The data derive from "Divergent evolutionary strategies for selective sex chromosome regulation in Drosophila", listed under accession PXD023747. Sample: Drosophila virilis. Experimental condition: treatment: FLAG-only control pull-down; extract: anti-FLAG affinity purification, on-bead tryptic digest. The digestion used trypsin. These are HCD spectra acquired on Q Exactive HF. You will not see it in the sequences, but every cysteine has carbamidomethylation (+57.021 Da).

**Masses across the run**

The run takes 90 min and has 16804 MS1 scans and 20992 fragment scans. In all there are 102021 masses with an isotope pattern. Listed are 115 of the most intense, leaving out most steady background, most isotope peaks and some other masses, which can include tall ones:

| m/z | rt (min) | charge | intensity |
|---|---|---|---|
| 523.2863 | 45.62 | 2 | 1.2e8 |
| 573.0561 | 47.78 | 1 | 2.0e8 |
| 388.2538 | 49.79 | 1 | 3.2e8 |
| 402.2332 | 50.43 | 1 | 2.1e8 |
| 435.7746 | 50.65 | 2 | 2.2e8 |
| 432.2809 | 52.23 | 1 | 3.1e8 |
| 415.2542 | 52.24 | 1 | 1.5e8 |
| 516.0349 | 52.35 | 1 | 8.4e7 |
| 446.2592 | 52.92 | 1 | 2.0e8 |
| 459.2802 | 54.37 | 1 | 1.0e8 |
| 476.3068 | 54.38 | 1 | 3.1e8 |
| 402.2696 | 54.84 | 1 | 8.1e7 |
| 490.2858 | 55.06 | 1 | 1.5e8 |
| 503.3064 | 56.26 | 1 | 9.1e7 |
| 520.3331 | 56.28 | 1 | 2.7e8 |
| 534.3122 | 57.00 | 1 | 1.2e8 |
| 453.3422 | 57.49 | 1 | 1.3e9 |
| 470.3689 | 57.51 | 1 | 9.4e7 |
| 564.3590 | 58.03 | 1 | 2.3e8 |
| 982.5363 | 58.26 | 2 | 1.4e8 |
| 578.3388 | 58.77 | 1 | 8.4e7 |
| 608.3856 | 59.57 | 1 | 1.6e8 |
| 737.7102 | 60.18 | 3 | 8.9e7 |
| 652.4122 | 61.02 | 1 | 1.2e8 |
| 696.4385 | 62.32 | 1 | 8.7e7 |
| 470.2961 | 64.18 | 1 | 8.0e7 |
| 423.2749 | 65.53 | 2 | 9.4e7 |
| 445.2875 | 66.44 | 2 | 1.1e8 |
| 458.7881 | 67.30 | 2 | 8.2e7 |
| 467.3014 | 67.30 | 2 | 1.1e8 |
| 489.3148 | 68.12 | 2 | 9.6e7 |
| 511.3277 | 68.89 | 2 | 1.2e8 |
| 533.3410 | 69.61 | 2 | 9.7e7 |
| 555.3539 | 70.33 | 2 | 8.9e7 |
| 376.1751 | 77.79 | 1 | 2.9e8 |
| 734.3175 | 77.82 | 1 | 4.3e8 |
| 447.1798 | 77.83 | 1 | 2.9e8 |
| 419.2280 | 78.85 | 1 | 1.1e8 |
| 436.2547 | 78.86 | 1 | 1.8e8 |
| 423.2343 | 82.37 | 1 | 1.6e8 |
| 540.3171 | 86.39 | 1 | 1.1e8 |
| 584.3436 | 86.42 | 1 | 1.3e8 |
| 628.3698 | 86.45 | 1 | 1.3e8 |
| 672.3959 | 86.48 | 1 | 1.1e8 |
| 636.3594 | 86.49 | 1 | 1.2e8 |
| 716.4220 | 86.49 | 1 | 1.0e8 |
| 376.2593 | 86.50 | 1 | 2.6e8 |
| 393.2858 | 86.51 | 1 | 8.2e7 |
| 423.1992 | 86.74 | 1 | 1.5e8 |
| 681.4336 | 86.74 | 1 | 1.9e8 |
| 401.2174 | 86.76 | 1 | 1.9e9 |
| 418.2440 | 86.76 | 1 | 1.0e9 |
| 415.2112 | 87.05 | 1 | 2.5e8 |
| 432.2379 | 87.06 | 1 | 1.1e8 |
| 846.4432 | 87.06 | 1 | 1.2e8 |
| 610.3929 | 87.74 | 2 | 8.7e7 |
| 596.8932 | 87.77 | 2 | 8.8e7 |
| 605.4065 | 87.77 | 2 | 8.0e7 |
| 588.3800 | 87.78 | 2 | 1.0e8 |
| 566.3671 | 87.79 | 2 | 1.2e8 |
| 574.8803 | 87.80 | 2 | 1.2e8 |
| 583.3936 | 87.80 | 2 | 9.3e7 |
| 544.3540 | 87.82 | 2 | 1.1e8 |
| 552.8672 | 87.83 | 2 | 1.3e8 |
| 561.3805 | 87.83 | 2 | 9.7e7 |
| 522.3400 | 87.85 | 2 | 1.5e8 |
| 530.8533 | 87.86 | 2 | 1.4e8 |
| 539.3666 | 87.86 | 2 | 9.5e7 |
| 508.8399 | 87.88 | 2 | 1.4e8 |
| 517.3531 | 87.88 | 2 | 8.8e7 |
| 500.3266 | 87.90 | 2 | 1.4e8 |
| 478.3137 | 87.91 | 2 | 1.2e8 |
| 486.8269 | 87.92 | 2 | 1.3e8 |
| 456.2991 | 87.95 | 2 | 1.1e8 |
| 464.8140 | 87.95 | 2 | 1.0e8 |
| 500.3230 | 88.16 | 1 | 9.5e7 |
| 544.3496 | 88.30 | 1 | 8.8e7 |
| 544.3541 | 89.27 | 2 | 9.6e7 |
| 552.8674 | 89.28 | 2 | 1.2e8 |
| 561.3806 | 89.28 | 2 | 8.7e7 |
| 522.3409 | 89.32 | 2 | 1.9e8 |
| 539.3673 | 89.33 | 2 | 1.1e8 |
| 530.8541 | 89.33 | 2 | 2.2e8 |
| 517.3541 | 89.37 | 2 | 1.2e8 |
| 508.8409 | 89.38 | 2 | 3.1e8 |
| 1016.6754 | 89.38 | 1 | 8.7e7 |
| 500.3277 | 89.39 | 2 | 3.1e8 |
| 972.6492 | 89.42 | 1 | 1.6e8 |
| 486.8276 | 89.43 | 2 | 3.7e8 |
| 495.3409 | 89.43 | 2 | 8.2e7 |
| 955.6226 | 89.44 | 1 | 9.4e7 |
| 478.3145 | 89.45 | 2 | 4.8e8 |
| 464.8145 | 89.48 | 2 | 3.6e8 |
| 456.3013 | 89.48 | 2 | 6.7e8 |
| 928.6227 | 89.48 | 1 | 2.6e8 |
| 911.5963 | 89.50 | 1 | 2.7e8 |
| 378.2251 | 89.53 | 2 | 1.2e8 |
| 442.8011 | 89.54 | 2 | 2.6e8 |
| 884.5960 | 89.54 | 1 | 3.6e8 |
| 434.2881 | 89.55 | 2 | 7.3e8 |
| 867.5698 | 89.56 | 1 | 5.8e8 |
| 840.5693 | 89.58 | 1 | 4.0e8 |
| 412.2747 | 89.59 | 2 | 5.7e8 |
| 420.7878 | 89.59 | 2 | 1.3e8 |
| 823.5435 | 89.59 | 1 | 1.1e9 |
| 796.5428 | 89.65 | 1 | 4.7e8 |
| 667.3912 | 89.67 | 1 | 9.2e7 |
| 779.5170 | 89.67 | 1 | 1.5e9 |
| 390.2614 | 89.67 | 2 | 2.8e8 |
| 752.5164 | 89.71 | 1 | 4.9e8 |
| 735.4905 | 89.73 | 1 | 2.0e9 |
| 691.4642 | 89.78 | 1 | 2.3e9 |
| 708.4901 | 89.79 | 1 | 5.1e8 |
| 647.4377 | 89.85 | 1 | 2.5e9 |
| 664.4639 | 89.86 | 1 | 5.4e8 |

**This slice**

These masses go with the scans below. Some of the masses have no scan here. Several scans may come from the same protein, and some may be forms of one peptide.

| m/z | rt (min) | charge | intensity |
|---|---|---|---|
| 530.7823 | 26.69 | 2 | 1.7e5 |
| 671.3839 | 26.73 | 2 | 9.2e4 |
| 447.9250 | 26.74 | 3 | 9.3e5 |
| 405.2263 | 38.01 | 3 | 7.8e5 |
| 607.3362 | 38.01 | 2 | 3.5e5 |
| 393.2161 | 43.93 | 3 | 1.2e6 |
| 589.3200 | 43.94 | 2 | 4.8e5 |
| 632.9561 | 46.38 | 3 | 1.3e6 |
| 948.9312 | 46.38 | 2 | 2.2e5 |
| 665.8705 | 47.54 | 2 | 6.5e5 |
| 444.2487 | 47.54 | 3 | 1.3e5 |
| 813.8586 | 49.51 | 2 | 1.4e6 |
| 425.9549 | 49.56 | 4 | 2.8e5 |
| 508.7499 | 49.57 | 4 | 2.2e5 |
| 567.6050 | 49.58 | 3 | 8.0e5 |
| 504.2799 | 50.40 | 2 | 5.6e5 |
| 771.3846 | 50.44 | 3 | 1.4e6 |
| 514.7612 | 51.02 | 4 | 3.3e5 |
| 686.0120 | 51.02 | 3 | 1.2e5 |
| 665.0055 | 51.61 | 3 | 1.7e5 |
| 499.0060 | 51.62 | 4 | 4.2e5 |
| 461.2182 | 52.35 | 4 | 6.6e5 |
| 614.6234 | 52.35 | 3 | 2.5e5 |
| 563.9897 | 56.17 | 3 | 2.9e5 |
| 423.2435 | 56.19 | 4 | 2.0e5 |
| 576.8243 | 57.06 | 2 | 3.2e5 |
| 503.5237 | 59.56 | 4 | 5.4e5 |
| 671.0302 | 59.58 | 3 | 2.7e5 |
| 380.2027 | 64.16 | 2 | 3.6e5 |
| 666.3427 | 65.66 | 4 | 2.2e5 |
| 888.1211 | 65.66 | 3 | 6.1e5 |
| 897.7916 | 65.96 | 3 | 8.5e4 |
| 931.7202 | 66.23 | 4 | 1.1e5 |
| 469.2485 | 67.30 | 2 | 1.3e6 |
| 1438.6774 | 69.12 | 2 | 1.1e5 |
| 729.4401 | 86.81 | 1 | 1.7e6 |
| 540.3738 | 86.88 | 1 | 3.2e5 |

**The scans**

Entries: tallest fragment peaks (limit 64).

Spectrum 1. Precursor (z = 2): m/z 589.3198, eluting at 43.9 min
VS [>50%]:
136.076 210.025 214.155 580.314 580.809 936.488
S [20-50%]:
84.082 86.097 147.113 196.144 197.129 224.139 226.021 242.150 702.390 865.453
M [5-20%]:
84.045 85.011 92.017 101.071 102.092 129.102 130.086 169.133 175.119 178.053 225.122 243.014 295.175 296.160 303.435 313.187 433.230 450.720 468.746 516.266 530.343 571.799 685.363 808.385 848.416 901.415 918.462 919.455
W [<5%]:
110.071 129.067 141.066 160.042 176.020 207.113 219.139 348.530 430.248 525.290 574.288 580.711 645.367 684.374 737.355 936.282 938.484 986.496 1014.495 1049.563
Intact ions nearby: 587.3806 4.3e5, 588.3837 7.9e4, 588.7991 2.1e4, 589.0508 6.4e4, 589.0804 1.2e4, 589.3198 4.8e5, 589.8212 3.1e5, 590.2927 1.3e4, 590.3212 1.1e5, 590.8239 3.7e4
Likeliest peptide: QLAYGDRNLK, probability 99%
Interpreted peaks:
- 84.045: Q-NH3 immonium
- 84.082: K-NH3 immonium
- 86.097: L/I immonium
- 101.071: a1
- 129.102: y1-H2O
- 130.086: y1-NH3
- 136.076: Y immonium
- 147.113: y1
- 214.155: a2
- 224.139: b2-H2O
- 225.122: b2-NH3
- 242.150: b2
- 295.175: b3-H2O
- 296.160: b3-NH3
- 313.187: b3
- 433.230: y7²⁺
- 450.720: b8-H2O²⁺
- 468.746: y8²⁺
- 516.266: b9²⁺
- 525.290: y9²⁺
- 530.343: y4
- 580.314: parent-H2O²⁺
- 580.809: parent-NH3²⁺
- 645.367: y5
- 684.374: y6-H2O
- 685.363: y6-NH3
- 702.390: y6
- 865.453: y7
- 901.415: b8-NH3
- 919.455: y8-NH3
- 936.488: y8
- 1014.495: b9-NH3

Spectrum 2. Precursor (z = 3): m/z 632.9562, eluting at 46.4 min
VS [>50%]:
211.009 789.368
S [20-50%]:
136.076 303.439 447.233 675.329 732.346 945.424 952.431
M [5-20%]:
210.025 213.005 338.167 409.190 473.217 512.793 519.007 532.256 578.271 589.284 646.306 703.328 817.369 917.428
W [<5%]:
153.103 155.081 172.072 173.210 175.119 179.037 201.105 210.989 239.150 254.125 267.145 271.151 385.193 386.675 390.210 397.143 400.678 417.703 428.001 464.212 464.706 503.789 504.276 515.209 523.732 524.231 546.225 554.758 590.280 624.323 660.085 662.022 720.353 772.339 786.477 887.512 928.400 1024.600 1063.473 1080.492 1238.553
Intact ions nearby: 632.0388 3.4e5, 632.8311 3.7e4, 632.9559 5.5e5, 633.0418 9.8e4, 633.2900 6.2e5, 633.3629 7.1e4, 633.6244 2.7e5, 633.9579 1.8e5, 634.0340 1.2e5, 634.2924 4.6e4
Likeliest peptide: NRNFGGGNQYGGPMGTNR, probability 99%
Interpreted peaks:
- 136.076: Y immonium
- 155.081: GP internal
- 172.072: GN internal
- 175.119: y1
- 254.125: b2-NH3
- 271.151: b2
- 338.167: y6²⁺
- 385.193: b3
- 386.675: y8-NH3²⁺
- 390.210: y3
- 400.678: b8-NH3²⁺
- 409.190: b8²⁺
- 447.233: y4
- 464.212: b9-H2O²⁺
- 464.706: b9-NH3²⁺
- 473.217: b9²⁺
- 532.256: b4
- 554.758: b10²⁺
- 578.271: y5
- 589.284: b5
- 646.306: b6
- 675.329: y6
- 703.328: b7
- 732.346: y7
- 772.339: y8-NH3
- 789.368: y8
- 817.369: b8
- 928.400: b9-NH3
- 945.424: b9
- 952.431: y9
- 1063.473: y10-NH3
- 1080.492: y10

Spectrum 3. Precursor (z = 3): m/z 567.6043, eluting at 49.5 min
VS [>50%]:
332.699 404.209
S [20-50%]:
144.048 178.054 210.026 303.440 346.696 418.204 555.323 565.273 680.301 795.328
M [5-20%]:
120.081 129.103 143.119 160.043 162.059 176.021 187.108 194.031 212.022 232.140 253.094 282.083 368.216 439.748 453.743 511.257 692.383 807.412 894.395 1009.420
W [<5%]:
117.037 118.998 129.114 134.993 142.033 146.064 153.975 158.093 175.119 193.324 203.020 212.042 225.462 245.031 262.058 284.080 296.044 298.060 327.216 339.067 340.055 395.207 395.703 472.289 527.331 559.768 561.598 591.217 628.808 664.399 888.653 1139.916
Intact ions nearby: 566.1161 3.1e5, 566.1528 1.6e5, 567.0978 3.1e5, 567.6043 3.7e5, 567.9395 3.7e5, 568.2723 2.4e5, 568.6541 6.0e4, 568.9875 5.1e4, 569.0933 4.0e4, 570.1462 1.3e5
Likeliest peptide: GLRVEHDVDDFGEGR, probability 99%
Interpreted peaks:
- 120.081: F immonium
- 129.114: R immonium
- 143.119: a2
- 158.093: y1-NH3
- 175.119: y1
- 232.140: y2
- 253.094: HD internal
- 327.216: b3
- 346.696: b6²⁺
- 395.207: b7-H2O²⁺
- 404.209: b7²⁺
- 418.204: y4
- 453.743: b8²⁺
- 511.257: b9²⁺
- 527.331: a5
- 555.323: b5
- 559.768: b10-H2O²⁺
- 561.598: parent-H2O³⁺
- 565.273: y5
- 680.301: y6
- 692.383: b6
- 795.328: y7
- 807.412: b7
- 894.395: y8
- 1009.420: y9

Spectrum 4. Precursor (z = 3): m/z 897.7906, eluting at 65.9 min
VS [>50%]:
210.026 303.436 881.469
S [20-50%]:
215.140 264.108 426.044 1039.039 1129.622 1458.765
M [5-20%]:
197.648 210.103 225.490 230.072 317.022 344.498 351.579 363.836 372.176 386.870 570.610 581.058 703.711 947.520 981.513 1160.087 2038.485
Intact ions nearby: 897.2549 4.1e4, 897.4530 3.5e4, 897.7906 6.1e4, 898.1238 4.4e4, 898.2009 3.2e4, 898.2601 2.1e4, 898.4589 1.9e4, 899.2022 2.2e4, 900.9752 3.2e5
Likeliest peptide: ELEELDEAFGVTDIIEQEKQKAR picked at isotope +1, probability 90%
Interpreted peaks:
- 215.140: a2
- 372.176: b3
- 881.469: y15²⁺
- 981.513: y17²⁺
- 1039.039: y18²⁺
- 1129.622: y9
- 1160.087: y20²⁺
- 1458.765: y12

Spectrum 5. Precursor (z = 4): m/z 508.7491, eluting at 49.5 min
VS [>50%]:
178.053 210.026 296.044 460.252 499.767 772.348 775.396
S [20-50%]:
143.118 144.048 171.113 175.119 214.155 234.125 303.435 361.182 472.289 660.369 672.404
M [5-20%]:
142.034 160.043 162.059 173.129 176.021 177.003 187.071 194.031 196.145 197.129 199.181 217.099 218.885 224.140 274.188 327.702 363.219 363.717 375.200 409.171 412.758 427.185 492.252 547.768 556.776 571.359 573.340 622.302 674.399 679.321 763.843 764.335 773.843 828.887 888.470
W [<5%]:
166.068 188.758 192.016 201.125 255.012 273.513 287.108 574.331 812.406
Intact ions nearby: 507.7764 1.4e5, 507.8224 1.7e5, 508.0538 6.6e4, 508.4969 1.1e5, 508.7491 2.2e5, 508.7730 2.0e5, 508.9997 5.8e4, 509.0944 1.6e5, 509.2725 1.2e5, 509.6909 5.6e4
Likeliest peptide: NFLIGENMEEEREHKR picked at isotope +1, probability 99%
Interpreted peaks:
- 175.119: y1
- 234.125: a2
- 363.219: y5²⁺
- 363.717: y5²⁺ 13C
- 375.200: b3
- 492.252: y7²⁺
- 547.768: y8-H2O²⁺
- 556.776: y8²⁺
- 622.302: y9²⁺
- 679.321: y10²⁺
- 763.843: y12-NH3²⁺
- 772.348: y12²⁺
- 828.887: y13²⁺

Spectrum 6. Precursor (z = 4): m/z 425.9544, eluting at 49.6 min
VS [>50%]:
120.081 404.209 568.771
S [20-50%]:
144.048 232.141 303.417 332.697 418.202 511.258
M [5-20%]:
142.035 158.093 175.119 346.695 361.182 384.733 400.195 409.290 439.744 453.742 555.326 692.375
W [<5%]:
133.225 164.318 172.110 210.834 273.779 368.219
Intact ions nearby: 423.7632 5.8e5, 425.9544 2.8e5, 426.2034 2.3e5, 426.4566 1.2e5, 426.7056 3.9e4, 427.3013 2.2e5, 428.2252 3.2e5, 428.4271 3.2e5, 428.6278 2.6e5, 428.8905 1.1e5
The same neutral mass as scan 3, at another charge and at about the same time. Recurring here: scan 3's b6, b6²⁺, b7²⁺, b8²⁺, b9²⁺, y1, y2 and y4.
Likeliest peptide: GLRVEHDVDDFGEGR, probability 99%
Interpreted peaks:
- 120.081: F immonium
- 158.093: y1-NH3
- 175.119: y1
- 232.141: y2
- 346.695: b6²⁺
- 361.182: y3
- 400.195: y4-H2O
- 404.209: b7²⁺
- 418.202: y4
- 453.742: b8²⁺
- 511.258: b9²⁺
- 555.326: b5
- 568.771: b10²⁺
- 692.375: b6

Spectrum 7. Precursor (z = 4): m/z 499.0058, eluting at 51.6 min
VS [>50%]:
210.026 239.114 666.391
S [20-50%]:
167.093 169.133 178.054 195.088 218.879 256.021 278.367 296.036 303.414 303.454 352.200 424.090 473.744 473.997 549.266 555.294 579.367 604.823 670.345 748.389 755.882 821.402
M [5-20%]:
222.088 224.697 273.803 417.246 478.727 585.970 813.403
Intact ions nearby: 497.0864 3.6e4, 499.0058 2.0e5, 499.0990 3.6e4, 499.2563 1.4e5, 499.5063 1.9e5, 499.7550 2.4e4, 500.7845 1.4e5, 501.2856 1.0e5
Likeliest peptide: THLMMREGIEESYRLK, probability 90%
Interpreted peaks:
- 239.114: b2
- 352.200: b3
- 473.744: y15⁴⁺
- 473.997: y15⁴⁺ 13C
- 478.727: b8²⁺
- 579.367: y4
- 666.391: y5
- 755.882: y12²⁺
- 821.402: y13²⁺

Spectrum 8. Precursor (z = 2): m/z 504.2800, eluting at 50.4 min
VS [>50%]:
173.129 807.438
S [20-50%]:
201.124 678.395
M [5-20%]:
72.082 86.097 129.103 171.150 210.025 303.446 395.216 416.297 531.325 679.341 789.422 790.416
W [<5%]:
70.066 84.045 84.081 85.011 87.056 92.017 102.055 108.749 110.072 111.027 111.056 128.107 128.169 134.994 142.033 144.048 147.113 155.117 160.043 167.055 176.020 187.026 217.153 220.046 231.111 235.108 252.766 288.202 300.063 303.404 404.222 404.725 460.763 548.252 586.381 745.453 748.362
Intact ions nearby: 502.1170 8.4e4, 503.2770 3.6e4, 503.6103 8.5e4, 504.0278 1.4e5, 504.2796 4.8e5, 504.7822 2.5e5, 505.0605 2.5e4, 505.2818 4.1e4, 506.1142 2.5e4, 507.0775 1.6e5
Likeliest peptide: SIEFDRLK, probability 99%
Interpreted peaks:
- 84.045: E-H2O immonium
- 84.081: K-NH3 immonium
- 86.097: L/I immonium
- 102.055: E immonium
- 129.103: y1-H2O
- 147.113: y1
- 173.129: a2
- 201.124: b2
- 395.216: y6-H2O²⁺
- 404.222: y6²⁺
- 416.297: y3
- 460.763: y7²⁺
- 531.325: y4
- 678.395: y5
- 748.362: b6
- 789.422: y6-H2O
- 790.416: y6-NH3
- 807.438: y6

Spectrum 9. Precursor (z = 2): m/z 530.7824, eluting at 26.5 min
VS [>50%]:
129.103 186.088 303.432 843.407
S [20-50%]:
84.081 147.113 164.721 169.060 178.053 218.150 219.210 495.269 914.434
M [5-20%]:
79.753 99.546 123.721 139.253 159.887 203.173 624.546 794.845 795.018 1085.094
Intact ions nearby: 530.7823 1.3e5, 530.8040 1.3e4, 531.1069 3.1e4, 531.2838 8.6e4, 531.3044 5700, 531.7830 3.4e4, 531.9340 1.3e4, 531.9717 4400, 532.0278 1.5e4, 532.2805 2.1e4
Likeliest peptide: ANMIRQEAK, probability 75%
Interpreted peaks:
- 84.081: K-NH3 immonium
- 129.103: y1-H2O
- 147.113: y1
- 169.060: b2-NH3
- 186.088: b2
- 218.150: y2
- 495.269: y8²⁺
- 843.407: b7
- 914.434: b8

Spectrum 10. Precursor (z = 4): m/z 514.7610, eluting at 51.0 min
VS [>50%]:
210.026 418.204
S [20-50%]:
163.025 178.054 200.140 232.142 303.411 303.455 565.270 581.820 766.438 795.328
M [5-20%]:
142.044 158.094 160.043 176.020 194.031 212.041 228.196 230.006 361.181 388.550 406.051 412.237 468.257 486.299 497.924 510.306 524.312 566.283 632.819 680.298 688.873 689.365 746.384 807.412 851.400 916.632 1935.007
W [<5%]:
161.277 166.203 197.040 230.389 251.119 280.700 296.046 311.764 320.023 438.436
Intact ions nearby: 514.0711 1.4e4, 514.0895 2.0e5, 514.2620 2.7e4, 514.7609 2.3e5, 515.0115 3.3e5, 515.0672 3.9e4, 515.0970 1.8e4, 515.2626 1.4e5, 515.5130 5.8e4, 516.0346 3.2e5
Against scan 3, the neutral mass is about 355.22 Da heavier. The peaks in common include that scan's y2, y4, y5, y6 and y7. Moved by the same mass, divided by the ion's charge: scan 3's b6²⁺ to 524.312 (b9²⁺ here), b7²⁺ to 581.820 (b10²⁺ here), b9²⁺ to 688.873 (b12²⁺ here).
Likeliest peptide: NLKGLRVEHDVDDFGEGR, probability 90%
Interpreted peaks:
- 158.094: y1-NH3
- 200.140: a2
- 232.142: y2
- 361.181: y3
- 418.204: y4
- 497.924: b13³⁺
- 524.312: b9²⁺
- 565.270: y5
- 581.820: b10²⁺
- 680.298: y6
- 688.873: b12²⁺
- 746.384: b13²⁺
- 795.328: y7

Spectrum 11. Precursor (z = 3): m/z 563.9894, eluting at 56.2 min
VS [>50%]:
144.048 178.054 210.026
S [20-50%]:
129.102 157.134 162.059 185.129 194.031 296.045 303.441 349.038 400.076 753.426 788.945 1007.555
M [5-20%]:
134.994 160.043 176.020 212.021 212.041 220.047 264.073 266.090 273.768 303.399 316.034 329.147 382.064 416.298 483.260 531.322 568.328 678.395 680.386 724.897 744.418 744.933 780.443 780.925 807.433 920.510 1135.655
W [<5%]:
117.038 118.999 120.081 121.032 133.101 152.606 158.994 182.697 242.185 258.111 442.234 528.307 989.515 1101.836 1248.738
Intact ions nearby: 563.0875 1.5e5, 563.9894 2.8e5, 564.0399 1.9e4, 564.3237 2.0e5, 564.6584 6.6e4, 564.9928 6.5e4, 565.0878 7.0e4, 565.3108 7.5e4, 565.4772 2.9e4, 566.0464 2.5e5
Relative to scan 8, the neutral mass is about 682.40 Da heavier. Shared peaks include scan 8's y3, y4, y5 and y6.
Likeliest peptide: IAEQLKSIEFDRLK, probability 99%
Interpreted peaks:
- 120.081: F immonium
- 129.102: y1-H2O
- 157.134: a2
- 185.129: b2
- 242.185: y2-H2O
- 329.147: AEQ internal
- 416.298: y3
- 442.234: b4
- 531.322: y4
- 568.328: y9²⁺
- 678.395: y5
- 680.386: y11-NH3²⁺
- 744.418: y12-H2O²⁺
- 753.426: y12²⁺
- 788.945: y13²⁺
- 807.433: y6
- 920.510: y7
- 1007.555: y8
- 1135.655: y9
- 1248.738: y10

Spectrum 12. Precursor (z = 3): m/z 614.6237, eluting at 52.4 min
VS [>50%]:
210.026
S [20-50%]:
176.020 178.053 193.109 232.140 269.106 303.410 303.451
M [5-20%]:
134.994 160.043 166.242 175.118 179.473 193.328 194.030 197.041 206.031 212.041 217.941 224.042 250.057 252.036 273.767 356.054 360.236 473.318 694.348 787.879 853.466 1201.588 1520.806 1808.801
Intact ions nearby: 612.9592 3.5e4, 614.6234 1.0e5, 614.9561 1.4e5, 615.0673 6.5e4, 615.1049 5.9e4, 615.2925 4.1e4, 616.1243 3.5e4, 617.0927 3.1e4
Likeliest peptide: HMWDANSFENHIKGR, probability 99%
Interpreted peaks:
- 175.118: y1
- 232.140: y2
- 269.106: b2
- 360.236: y3
- 473.318: y4
- 694.348: y12²⁺
- 853.466: y7
- 1201.588: y10

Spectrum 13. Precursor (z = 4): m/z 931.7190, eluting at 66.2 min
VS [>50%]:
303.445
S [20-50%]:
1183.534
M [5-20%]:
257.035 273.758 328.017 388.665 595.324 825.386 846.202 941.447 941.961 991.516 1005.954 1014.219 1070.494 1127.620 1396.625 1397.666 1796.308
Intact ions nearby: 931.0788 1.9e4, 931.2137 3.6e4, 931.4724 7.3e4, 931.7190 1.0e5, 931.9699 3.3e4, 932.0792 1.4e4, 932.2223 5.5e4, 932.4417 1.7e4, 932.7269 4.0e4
Likeliest peptide: TVILTLKDQDVLNEEEGDTLVNVNMIDDERYK picked at isotope +2, probability 55%
Interpreted peaks:
- 595.324: y4
- 825.386: y6
- 941.447: y16²⁺
- 1005.954: y17²⁺
- 1070.494: y18²⁺
- 1127.620: b10
- 1183.534: y9
- 1396.625: y11

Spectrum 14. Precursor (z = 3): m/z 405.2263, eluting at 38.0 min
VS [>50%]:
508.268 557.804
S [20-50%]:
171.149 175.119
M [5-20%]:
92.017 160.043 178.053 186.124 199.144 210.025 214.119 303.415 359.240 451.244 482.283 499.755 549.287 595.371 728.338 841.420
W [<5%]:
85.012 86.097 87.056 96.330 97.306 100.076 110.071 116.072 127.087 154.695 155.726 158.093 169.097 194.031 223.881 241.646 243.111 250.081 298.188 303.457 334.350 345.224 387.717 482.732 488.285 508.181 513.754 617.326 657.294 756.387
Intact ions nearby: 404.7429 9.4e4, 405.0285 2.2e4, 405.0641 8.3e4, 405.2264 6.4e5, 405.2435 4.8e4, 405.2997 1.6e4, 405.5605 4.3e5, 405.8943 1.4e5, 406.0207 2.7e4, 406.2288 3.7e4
Likeliest peptide: VVNQREEALR, probability 99%
Interpreted peaks:
- 86.097: L/I immonium
- 87.056: N immonium
- 158.093: y1-NH3
- 171.149: a2
- 175.119: y1
- 186.124: VN-CO internal
- 199.144: b2
- 214.119: VN internal
- 243.111: NQ internal
- 359.240: y3
- 451.244: y7²⁺
- 488.285: y4
- 499.755: y8-NH3²⁺
- 508.268: y8²⁺
- 549.287: y9-NH3²⁺
- 557.804: y9²⁺
- 617.326: y5

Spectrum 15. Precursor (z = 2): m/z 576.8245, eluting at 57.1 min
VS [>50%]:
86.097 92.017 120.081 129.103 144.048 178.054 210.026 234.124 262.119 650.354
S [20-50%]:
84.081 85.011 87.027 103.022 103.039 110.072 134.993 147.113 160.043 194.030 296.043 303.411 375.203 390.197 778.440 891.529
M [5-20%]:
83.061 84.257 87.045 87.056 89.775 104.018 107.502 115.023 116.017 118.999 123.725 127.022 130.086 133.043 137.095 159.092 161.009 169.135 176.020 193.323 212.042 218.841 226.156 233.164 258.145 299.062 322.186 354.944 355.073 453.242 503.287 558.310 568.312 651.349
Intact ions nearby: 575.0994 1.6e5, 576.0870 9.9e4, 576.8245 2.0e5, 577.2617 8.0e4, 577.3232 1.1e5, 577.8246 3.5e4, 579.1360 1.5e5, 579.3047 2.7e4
Likeliest peptide: NFLKFINEK, probability 98%
Interpreted peaks:
- 84.081: K-NH3 immonium
- 86.097: L/I immonium
- 87.056: a1
- 120.081: F immonium
- 129.103: y1-H2O
- 130.086: y1-NH3
- 147.113: y1
- 234.124: a2
- 258.145: y2-H2O
- 262.119: b2
- 375.203: b3
- 390.197: y3
- 503.287: y4
- 568.312: parent-NH3²⁺
- 650.354: b5
- 778.440: y6
- 891.529: y7

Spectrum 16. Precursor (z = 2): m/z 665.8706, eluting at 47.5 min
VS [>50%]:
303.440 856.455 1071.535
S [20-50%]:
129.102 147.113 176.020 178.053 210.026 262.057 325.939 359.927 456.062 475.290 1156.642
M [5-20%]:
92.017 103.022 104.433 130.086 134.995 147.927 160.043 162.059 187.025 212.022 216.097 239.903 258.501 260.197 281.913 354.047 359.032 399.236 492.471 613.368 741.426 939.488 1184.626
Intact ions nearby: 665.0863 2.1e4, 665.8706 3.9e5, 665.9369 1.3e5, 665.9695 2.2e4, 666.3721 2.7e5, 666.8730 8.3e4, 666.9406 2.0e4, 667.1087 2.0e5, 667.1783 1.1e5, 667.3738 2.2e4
Likeliest peptide: RLETLQDTNIK, probability 99%
Interpreted peaks:
- 129.102: y1-H2O
- 130.086: y1-NH3
- 147.113: y1
- 216.097: TN internal
- 260.197: y2
- 399.236: b3
- 475.290: y4
- 613.368: b5
- 741.426: b6
- 856.455: b7
- 939.488: b8-H2O
- 1071.535: b9
- 1184.626: b10

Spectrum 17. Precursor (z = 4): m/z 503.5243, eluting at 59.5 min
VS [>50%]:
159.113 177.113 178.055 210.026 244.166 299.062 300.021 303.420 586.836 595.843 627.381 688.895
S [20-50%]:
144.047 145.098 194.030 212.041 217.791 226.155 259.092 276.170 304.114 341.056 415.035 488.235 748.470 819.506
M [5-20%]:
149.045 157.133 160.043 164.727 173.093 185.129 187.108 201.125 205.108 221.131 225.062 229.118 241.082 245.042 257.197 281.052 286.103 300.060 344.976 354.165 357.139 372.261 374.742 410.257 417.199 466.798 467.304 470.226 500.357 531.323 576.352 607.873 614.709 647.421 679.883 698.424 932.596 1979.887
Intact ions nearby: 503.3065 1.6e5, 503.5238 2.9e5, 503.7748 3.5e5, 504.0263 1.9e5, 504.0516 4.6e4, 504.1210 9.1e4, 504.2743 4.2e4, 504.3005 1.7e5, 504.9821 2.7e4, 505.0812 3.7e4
Likeliest peptide: LASDTFSVEELATFKKPK, probability 99%
Interpreted peaks:
- 157.133: a2
- 185.129: b2
- 226.155: y2-H2O
- 244.166: y2
- 286.103: SDT-H2O internal
- 304.114: SDT internal
- 372.261: y3
- 374.742: y6²⁺
- 410.257: y7²⁺
- 466.798: y8²⁺
- 470.226: b5-H2O
- 488.235: b5
- 500.357: y4
- 531.323: y9²⁺
- 586.836: y10-H2O²⁺
- 595.843: y10²⁺
- 647.421: y5
- 679.883: y12-H2O²⁺
- 688.895: y12²⁺
- 748.470: y6
- 819.506: y7
- 932.596: y8

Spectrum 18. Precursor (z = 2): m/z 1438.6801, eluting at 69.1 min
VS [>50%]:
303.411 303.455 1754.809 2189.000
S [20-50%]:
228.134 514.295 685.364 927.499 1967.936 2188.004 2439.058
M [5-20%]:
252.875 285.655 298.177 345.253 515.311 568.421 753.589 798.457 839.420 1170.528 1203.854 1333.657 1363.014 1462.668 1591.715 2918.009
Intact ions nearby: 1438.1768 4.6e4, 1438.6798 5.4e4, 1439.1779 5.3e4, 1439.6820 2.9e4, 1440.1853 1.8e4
Likeliest peptide: LNPLSYGYNVYEEQYDELGNPIER picked at isotope +1, probability 90%
Interpreted peaks:
- 228.134: b2
- 298.177: PLS internal
- 514.295: y4
- 685.364: y6
- 798.457: y7
- 927.499: y8
- 1333.657: y11
- 1462.668: y12
- 1591.715: y13
- 1754.809: y14
- 1967.936: y16
- 2188.004: y18
- 2189.000: y18 13C

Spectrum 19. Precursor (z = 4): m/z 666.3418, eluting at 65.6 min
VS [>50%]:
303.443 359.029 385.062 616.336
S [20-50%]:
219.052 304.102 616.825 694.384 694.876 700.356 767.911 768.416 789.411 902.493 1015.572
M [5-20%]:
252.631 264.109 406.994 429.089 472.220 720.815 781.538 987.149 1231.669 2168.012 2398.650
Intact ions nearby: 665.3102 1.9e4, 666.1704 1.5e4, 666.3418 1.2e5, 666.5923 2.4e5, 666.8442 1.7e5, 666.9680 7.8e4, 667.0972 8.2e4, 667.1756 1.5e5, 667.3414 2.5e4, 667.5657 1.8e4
Likeliest peptide: AKELEELDEAFGVTDIIEQEKQK, probability 90%
Interpreted peaks:
- 616.336: y10²⁺
- 694.384: y12²⁺
- 700.356: b6
- 767.911: y13²⁺
- 768.416: y13²⁺ 13C
- 789.411: y6
- 902.493: y7
- 1015.572: y8
- 1231.669: y10

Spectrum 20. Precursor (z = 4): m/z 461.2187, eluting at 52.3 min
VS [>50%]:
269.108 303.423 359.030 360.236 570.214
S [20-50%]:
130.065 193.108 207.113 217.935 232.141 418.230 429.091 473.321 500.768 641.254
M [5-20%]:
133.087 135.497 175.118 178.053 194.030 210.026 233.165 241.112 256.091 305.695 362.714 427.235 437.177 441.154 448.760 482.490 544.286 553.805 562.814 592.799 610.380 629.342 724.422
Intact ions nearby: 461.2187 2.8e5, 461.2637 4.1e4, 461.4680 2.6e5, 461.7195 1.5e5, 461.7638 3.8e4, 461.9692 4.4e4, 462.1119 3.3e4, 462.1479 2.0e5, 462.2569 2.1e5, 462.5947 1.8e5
Same neutral mass as scan 12, at another charge and at about the same time. Recurring here: that scan's b2, y1, y2, y3 and y4.
Likeliest peptide: HMWDANSFENHIKGR, probability 99%
Interpreted peaks:
- 175.118: y1
- 232.141: y2
- 241.112: a2
- 269.108: b2
- 305.695: y5²⁺
- 360.236: y3
- 362.714: y6²⁺
- 418.230: y7-H2O²⁺
- 427.235: y7²⁺
- 437.177: b3-H2O
- 473.321: y4
- 500.768: y8²⁺
- 544.286: y9²⁺
- 570.214: b4
- 592.799: y10-NH3²⁺
- 610.380: y5
- 641.254: b5
- 724.422: y6

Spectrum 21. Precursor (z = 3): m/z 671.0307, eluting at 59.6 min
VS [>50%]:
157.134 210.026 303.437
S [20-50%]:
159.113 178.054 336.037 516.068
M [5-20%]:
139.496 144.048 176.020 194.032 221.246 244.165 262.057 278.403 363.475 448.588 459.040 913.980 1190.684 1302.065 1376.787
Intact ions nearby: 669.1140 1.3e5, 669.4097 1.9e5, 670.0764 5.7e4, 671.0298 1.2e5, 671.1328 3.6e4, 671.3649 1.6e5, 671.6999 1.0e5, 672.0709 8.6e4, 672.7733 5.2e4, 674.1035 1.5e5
Likeliest peptide: LASDTFSVEELATFKKPK, probability 60%
Interpreted peaks:
- 157.134: a2
- 244.165: y2
- 913.980: y16²⁺
- 1190.684: y10
- 1376.787: y12

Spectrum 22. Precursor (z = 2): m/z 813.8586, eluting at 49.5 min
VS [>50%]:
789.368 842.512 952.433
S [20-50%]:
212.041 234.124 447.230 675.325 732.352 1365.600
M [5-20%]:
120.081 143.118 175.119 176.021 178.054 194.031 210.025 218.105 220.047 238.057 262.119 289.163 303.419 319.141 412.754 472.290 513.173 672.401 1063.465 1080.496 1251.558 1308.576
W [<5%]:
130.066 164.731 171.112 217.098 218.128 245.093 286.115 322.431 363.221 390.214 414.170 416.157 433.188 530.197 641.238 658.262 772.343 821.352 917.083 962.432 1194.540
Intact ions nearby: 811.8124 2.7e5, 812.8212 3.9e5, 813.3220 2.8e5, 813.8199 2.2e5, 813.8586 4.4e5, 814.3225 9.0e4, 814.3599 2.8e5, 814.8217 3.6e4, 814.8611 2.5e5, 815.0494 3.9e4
Against scan 2, the neutral mass is about 270.14 Da lighter. Recurring here: that scan's y1, y3, y4, y6, y7, y8, y9 and y10. Moved by the same mass: scan 2's b4 to 262.119 (b2 here), b5 to 319.141 (b3 here), b7 to 433.188 (b5 here).
Likeliest peptide: NFGGGNQYGGPMGTNR, probability 99%
Interpreted peaks:
- 120.081: F immonium
- 175.119: y1
- 234.124: a2
- 245.093: b2-NH3
- 262.119: b2
- 286.115: GGGN internal
- 289.163: y2
- 319.141: b3
- 390.214: y3
- 416.157: b5-NH3
- 433.188: b5
- 447.230: y4
- 530.197: b6-NH3
- 658.262: b7-NH3
- 675.325: y6
- 732.352: y7
- 772.343: y8-NH3
- 789.368: y8
- 952.433: y9
- 1063.465: y10-NH3
- 1080.496: y10
- 1194.540: y11
- 1251.558: y12
- 1308.576: y13
- 1365.600: y14

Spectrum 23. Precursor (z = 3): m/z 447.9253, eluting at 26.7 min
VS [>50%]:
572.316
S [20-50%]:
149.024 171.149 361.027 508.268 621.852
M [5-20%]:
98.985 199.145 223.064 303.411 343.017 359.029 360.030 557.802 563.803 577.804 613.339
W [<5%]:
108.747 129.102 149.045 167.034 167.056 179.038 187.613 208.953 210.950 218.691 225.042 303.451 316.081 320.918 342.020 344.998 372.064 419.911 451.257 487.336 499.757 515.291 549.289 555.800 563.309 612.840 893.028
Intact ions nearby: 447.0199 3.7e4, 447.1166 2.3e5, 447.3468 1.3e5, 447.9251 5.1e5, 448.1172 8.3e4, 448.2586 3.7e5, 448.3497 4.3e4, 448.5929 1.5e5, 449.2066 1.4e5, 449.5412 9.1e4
Against scan 14, this peptide measures about 128.10 Da heavier. The peaks in common include scan 14's b2. Moved by the same mass, divided by the ion's charge: scan 14's y3 to 487.336 (y4 here), y7²⁺ to 515.291 (y8²⁺ here), y8²⁺ to 572.316 (y9²⁺ here), y9²⁺ to 621.852 (y10²⁺ here).
Likeliest peptide: VVNQREEALRK, probability 95%
Interpreted peaks:
- 129.102: y1-H2O
- 171.149: a2
- 199.145: b2
- 487.336: y4
- 515.291: y8²⁺
- 563.309: y9-H2O²⁺
- 563.803: y9-NH3²⁺
- 572.316: y9²⁺
- 612.840: y10-H2O²⁺
- 613.339: y10-NH3²⁺
- 621.852: y10²⁺

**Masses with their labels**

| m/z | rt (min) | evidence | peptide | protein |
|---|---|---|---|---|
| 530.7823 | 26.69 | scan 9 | ANMIRQEAK (uncertain) | Uncharacterized protein, isoform A (B4LEZ0), if the peptide is right |
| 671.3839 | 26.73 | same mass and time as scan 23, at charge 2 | VVNQREEALRK | U4/U6.U5 tri-snRNP-associated protein 1 (B4LQI3) |
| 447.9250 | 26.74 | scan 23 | VVNQREEALRK | U4/U6.U5 tri-snRNP-associated protein 1 (B4LQI3) |
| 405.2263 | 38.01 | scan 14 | VVNQREEALR | U4/U6.U5 tri-snRNP-associated protein 1 (B4LQI3) |
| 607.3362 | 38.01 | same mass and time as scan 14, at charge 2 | VVNQREEALR | U4/U6.U5 tri-snRNP-associated protein 1 (B4LQI3) |
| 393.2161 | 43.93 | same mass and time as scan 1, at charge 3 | QLAYGDRNLK | U4/U6.U5 tri-snRNP-associated protein 1 (B4LQI3) |
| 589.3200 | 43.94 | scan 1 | QLAYGDRNLK | U4/U6.U5 tri-snRNP-associated protein 1 (B4LQI3) |
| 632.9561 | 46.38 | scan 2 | NRNFGGGNQYGGPMGTNR | Uncharacterized protein, isoform A (B4LEZ0) |
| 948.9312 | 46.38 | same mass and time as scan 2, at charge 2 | NRNFGGGNQYGGPMGTNR | Uncharacterized protein, isoform A (B4LEZ0) |
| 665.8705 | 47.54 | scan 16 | RLETLQDTNIK | U4/U6.U5 tri-snRNP-associated protein 1 (B4LQI3) |
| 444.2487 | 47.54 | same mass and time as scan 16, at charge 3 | RLETLQDTNIK | U4/U6.U5 tri-snRNP-associated protein 1 (B4LQI3) |
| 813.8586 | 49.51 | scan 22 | NFGGGNQYGGPMGTNR | Uncharacterized protein, isoform A (B4LEZ0) |
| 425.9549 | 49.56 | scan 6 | GLRVEHDVDDFGEGR | U4/U6.U5 tri-snRNP-associated protein 1 (B4LQI3) |
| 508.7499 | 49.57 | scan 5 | NFLIGENMEEEREHKR picked at isotope +1 | U4/U6.U5 tri-snRNP-associated protein 1 (B4LQI3) |
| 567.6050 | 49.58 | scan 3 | GLRVEHDVDDFGEGR | U4/U6.U5 tri-snRNP-associated protein 1 (B4LQI3) |
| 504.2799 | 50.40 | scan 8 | SIEFDRLK | Uncharacterized protein, isoform A (B4LEZ0) |
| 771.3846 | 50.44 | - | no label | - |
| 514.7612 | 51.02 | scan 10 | NLKGLRVEHDVDDFGEGR | U4/U6.U5 tri-snRNP-associated protein 1 (B4LQI3) |
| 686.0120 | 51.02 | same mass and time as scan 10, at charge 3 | NLKGLRVEHDVDDFGEGR | U4/U6.U5 tri-snRNP-associated protein 1 (B4LQI3) |
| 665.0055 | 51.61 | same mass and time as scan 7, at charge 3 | THLMMREGIEESYRLK | Uncharacterized protein, isoform A (B4LEZ0) |
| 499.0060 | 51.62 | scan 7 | THLMMREGIEESYRLK | Uncharacterized protein, isoform A (B4LEZ0) |
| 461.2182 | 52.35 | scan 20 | HMWDANSFENHIKGR | Uncharacterized protein, isoform A (B4LEZ0) |
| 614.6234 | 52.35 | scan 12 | HMWDANSFENHIKGR | Uncharacterized protein, isoform A (B4LEZ0) |
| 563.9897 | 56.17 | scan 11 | IAEQLKSIEFDRLK | Uncharacterized protein, isoform A (B4LEZ0) |
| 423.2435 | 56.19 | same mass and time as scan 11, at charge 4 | IAEQLKSIEFDRLK | Uncharacterized protein, isoform A (B4LEZ0) |
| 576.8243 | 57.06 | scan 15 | NFLKFINEK | Uncharacterized protein, isoform A (B4LEZ0) |
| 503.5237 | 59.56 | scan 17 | LASDTFSVEELATFKKPK | U4/U6.U5 tri-snRNP-associated protein 1 (B4LQI3) |
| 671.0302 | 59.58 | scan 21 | LASDTFSVEELATFKKPK (uncertain) | U4/U6.U5 tri-snRNP-associated protein 1 (B4LQI3), if the peptide is right |
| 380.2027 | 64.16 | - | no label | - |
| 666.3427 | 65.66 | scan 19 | AKELEELDEAFGVTDIIEQEKQK | U4/U6.U5 tri-snRNP-associated protein 1 (B4LQI3) |
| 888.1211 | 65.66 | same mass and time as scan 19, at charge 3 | AKELEELDEAFGVTDIIEQEKQK | U4/U6.U5 tri-snRNP-associated protein 1 (B4LQI3) |
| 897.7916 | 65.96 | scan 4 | ELEELDEAFGVTDIIEQEKQKAR picked at isotope +1 | U4/U6.U5 tri-snRNP-associated protein 1 (B4LQI3) |
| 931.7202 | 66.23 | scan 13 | TVILTLKDQDVLNEEEGDTLVNVNMIDDERYK picked at isotope +2 (uncertain) | U4/U6.U5 tri-snRNP-associated protein 1 (B4LQI3), if the peptide is right |
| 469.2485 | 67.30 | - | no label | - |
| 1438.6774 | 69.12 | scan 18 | LNPLSYGYNVYEEQYDELGNPIER picked at isotope +1 | U4/U6.U5 tri-snRNP-associated protein 1 (B4LQI3) |
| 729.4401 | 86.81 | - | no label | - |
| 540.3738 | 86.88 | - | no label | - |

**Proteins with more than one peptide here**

- Scans 1, 3, 4, 5, 6, 10, 14, 16, 17, 18, 19 and 23: 11 peptides of U4/U6.U5 tri-snRNP-associated protein 1 (Dvir\GJ17470, B4LQI3). These scans cover residues 384-444, 484-507, 526-541 and 554-582 of its 961 residues. Scans 13 and 21 may belong here too.
- Scans 2, 7, 8, 11, 12, 15, 20 and 22: 7 peptides of Uncharacterized protein, isoform A (Dvir\GJ13096, B4LEZ0). These scans cover residues 40-57, 228-258, 268-281 and 516-524 of its 723 residues. Scan 9 may belong here too.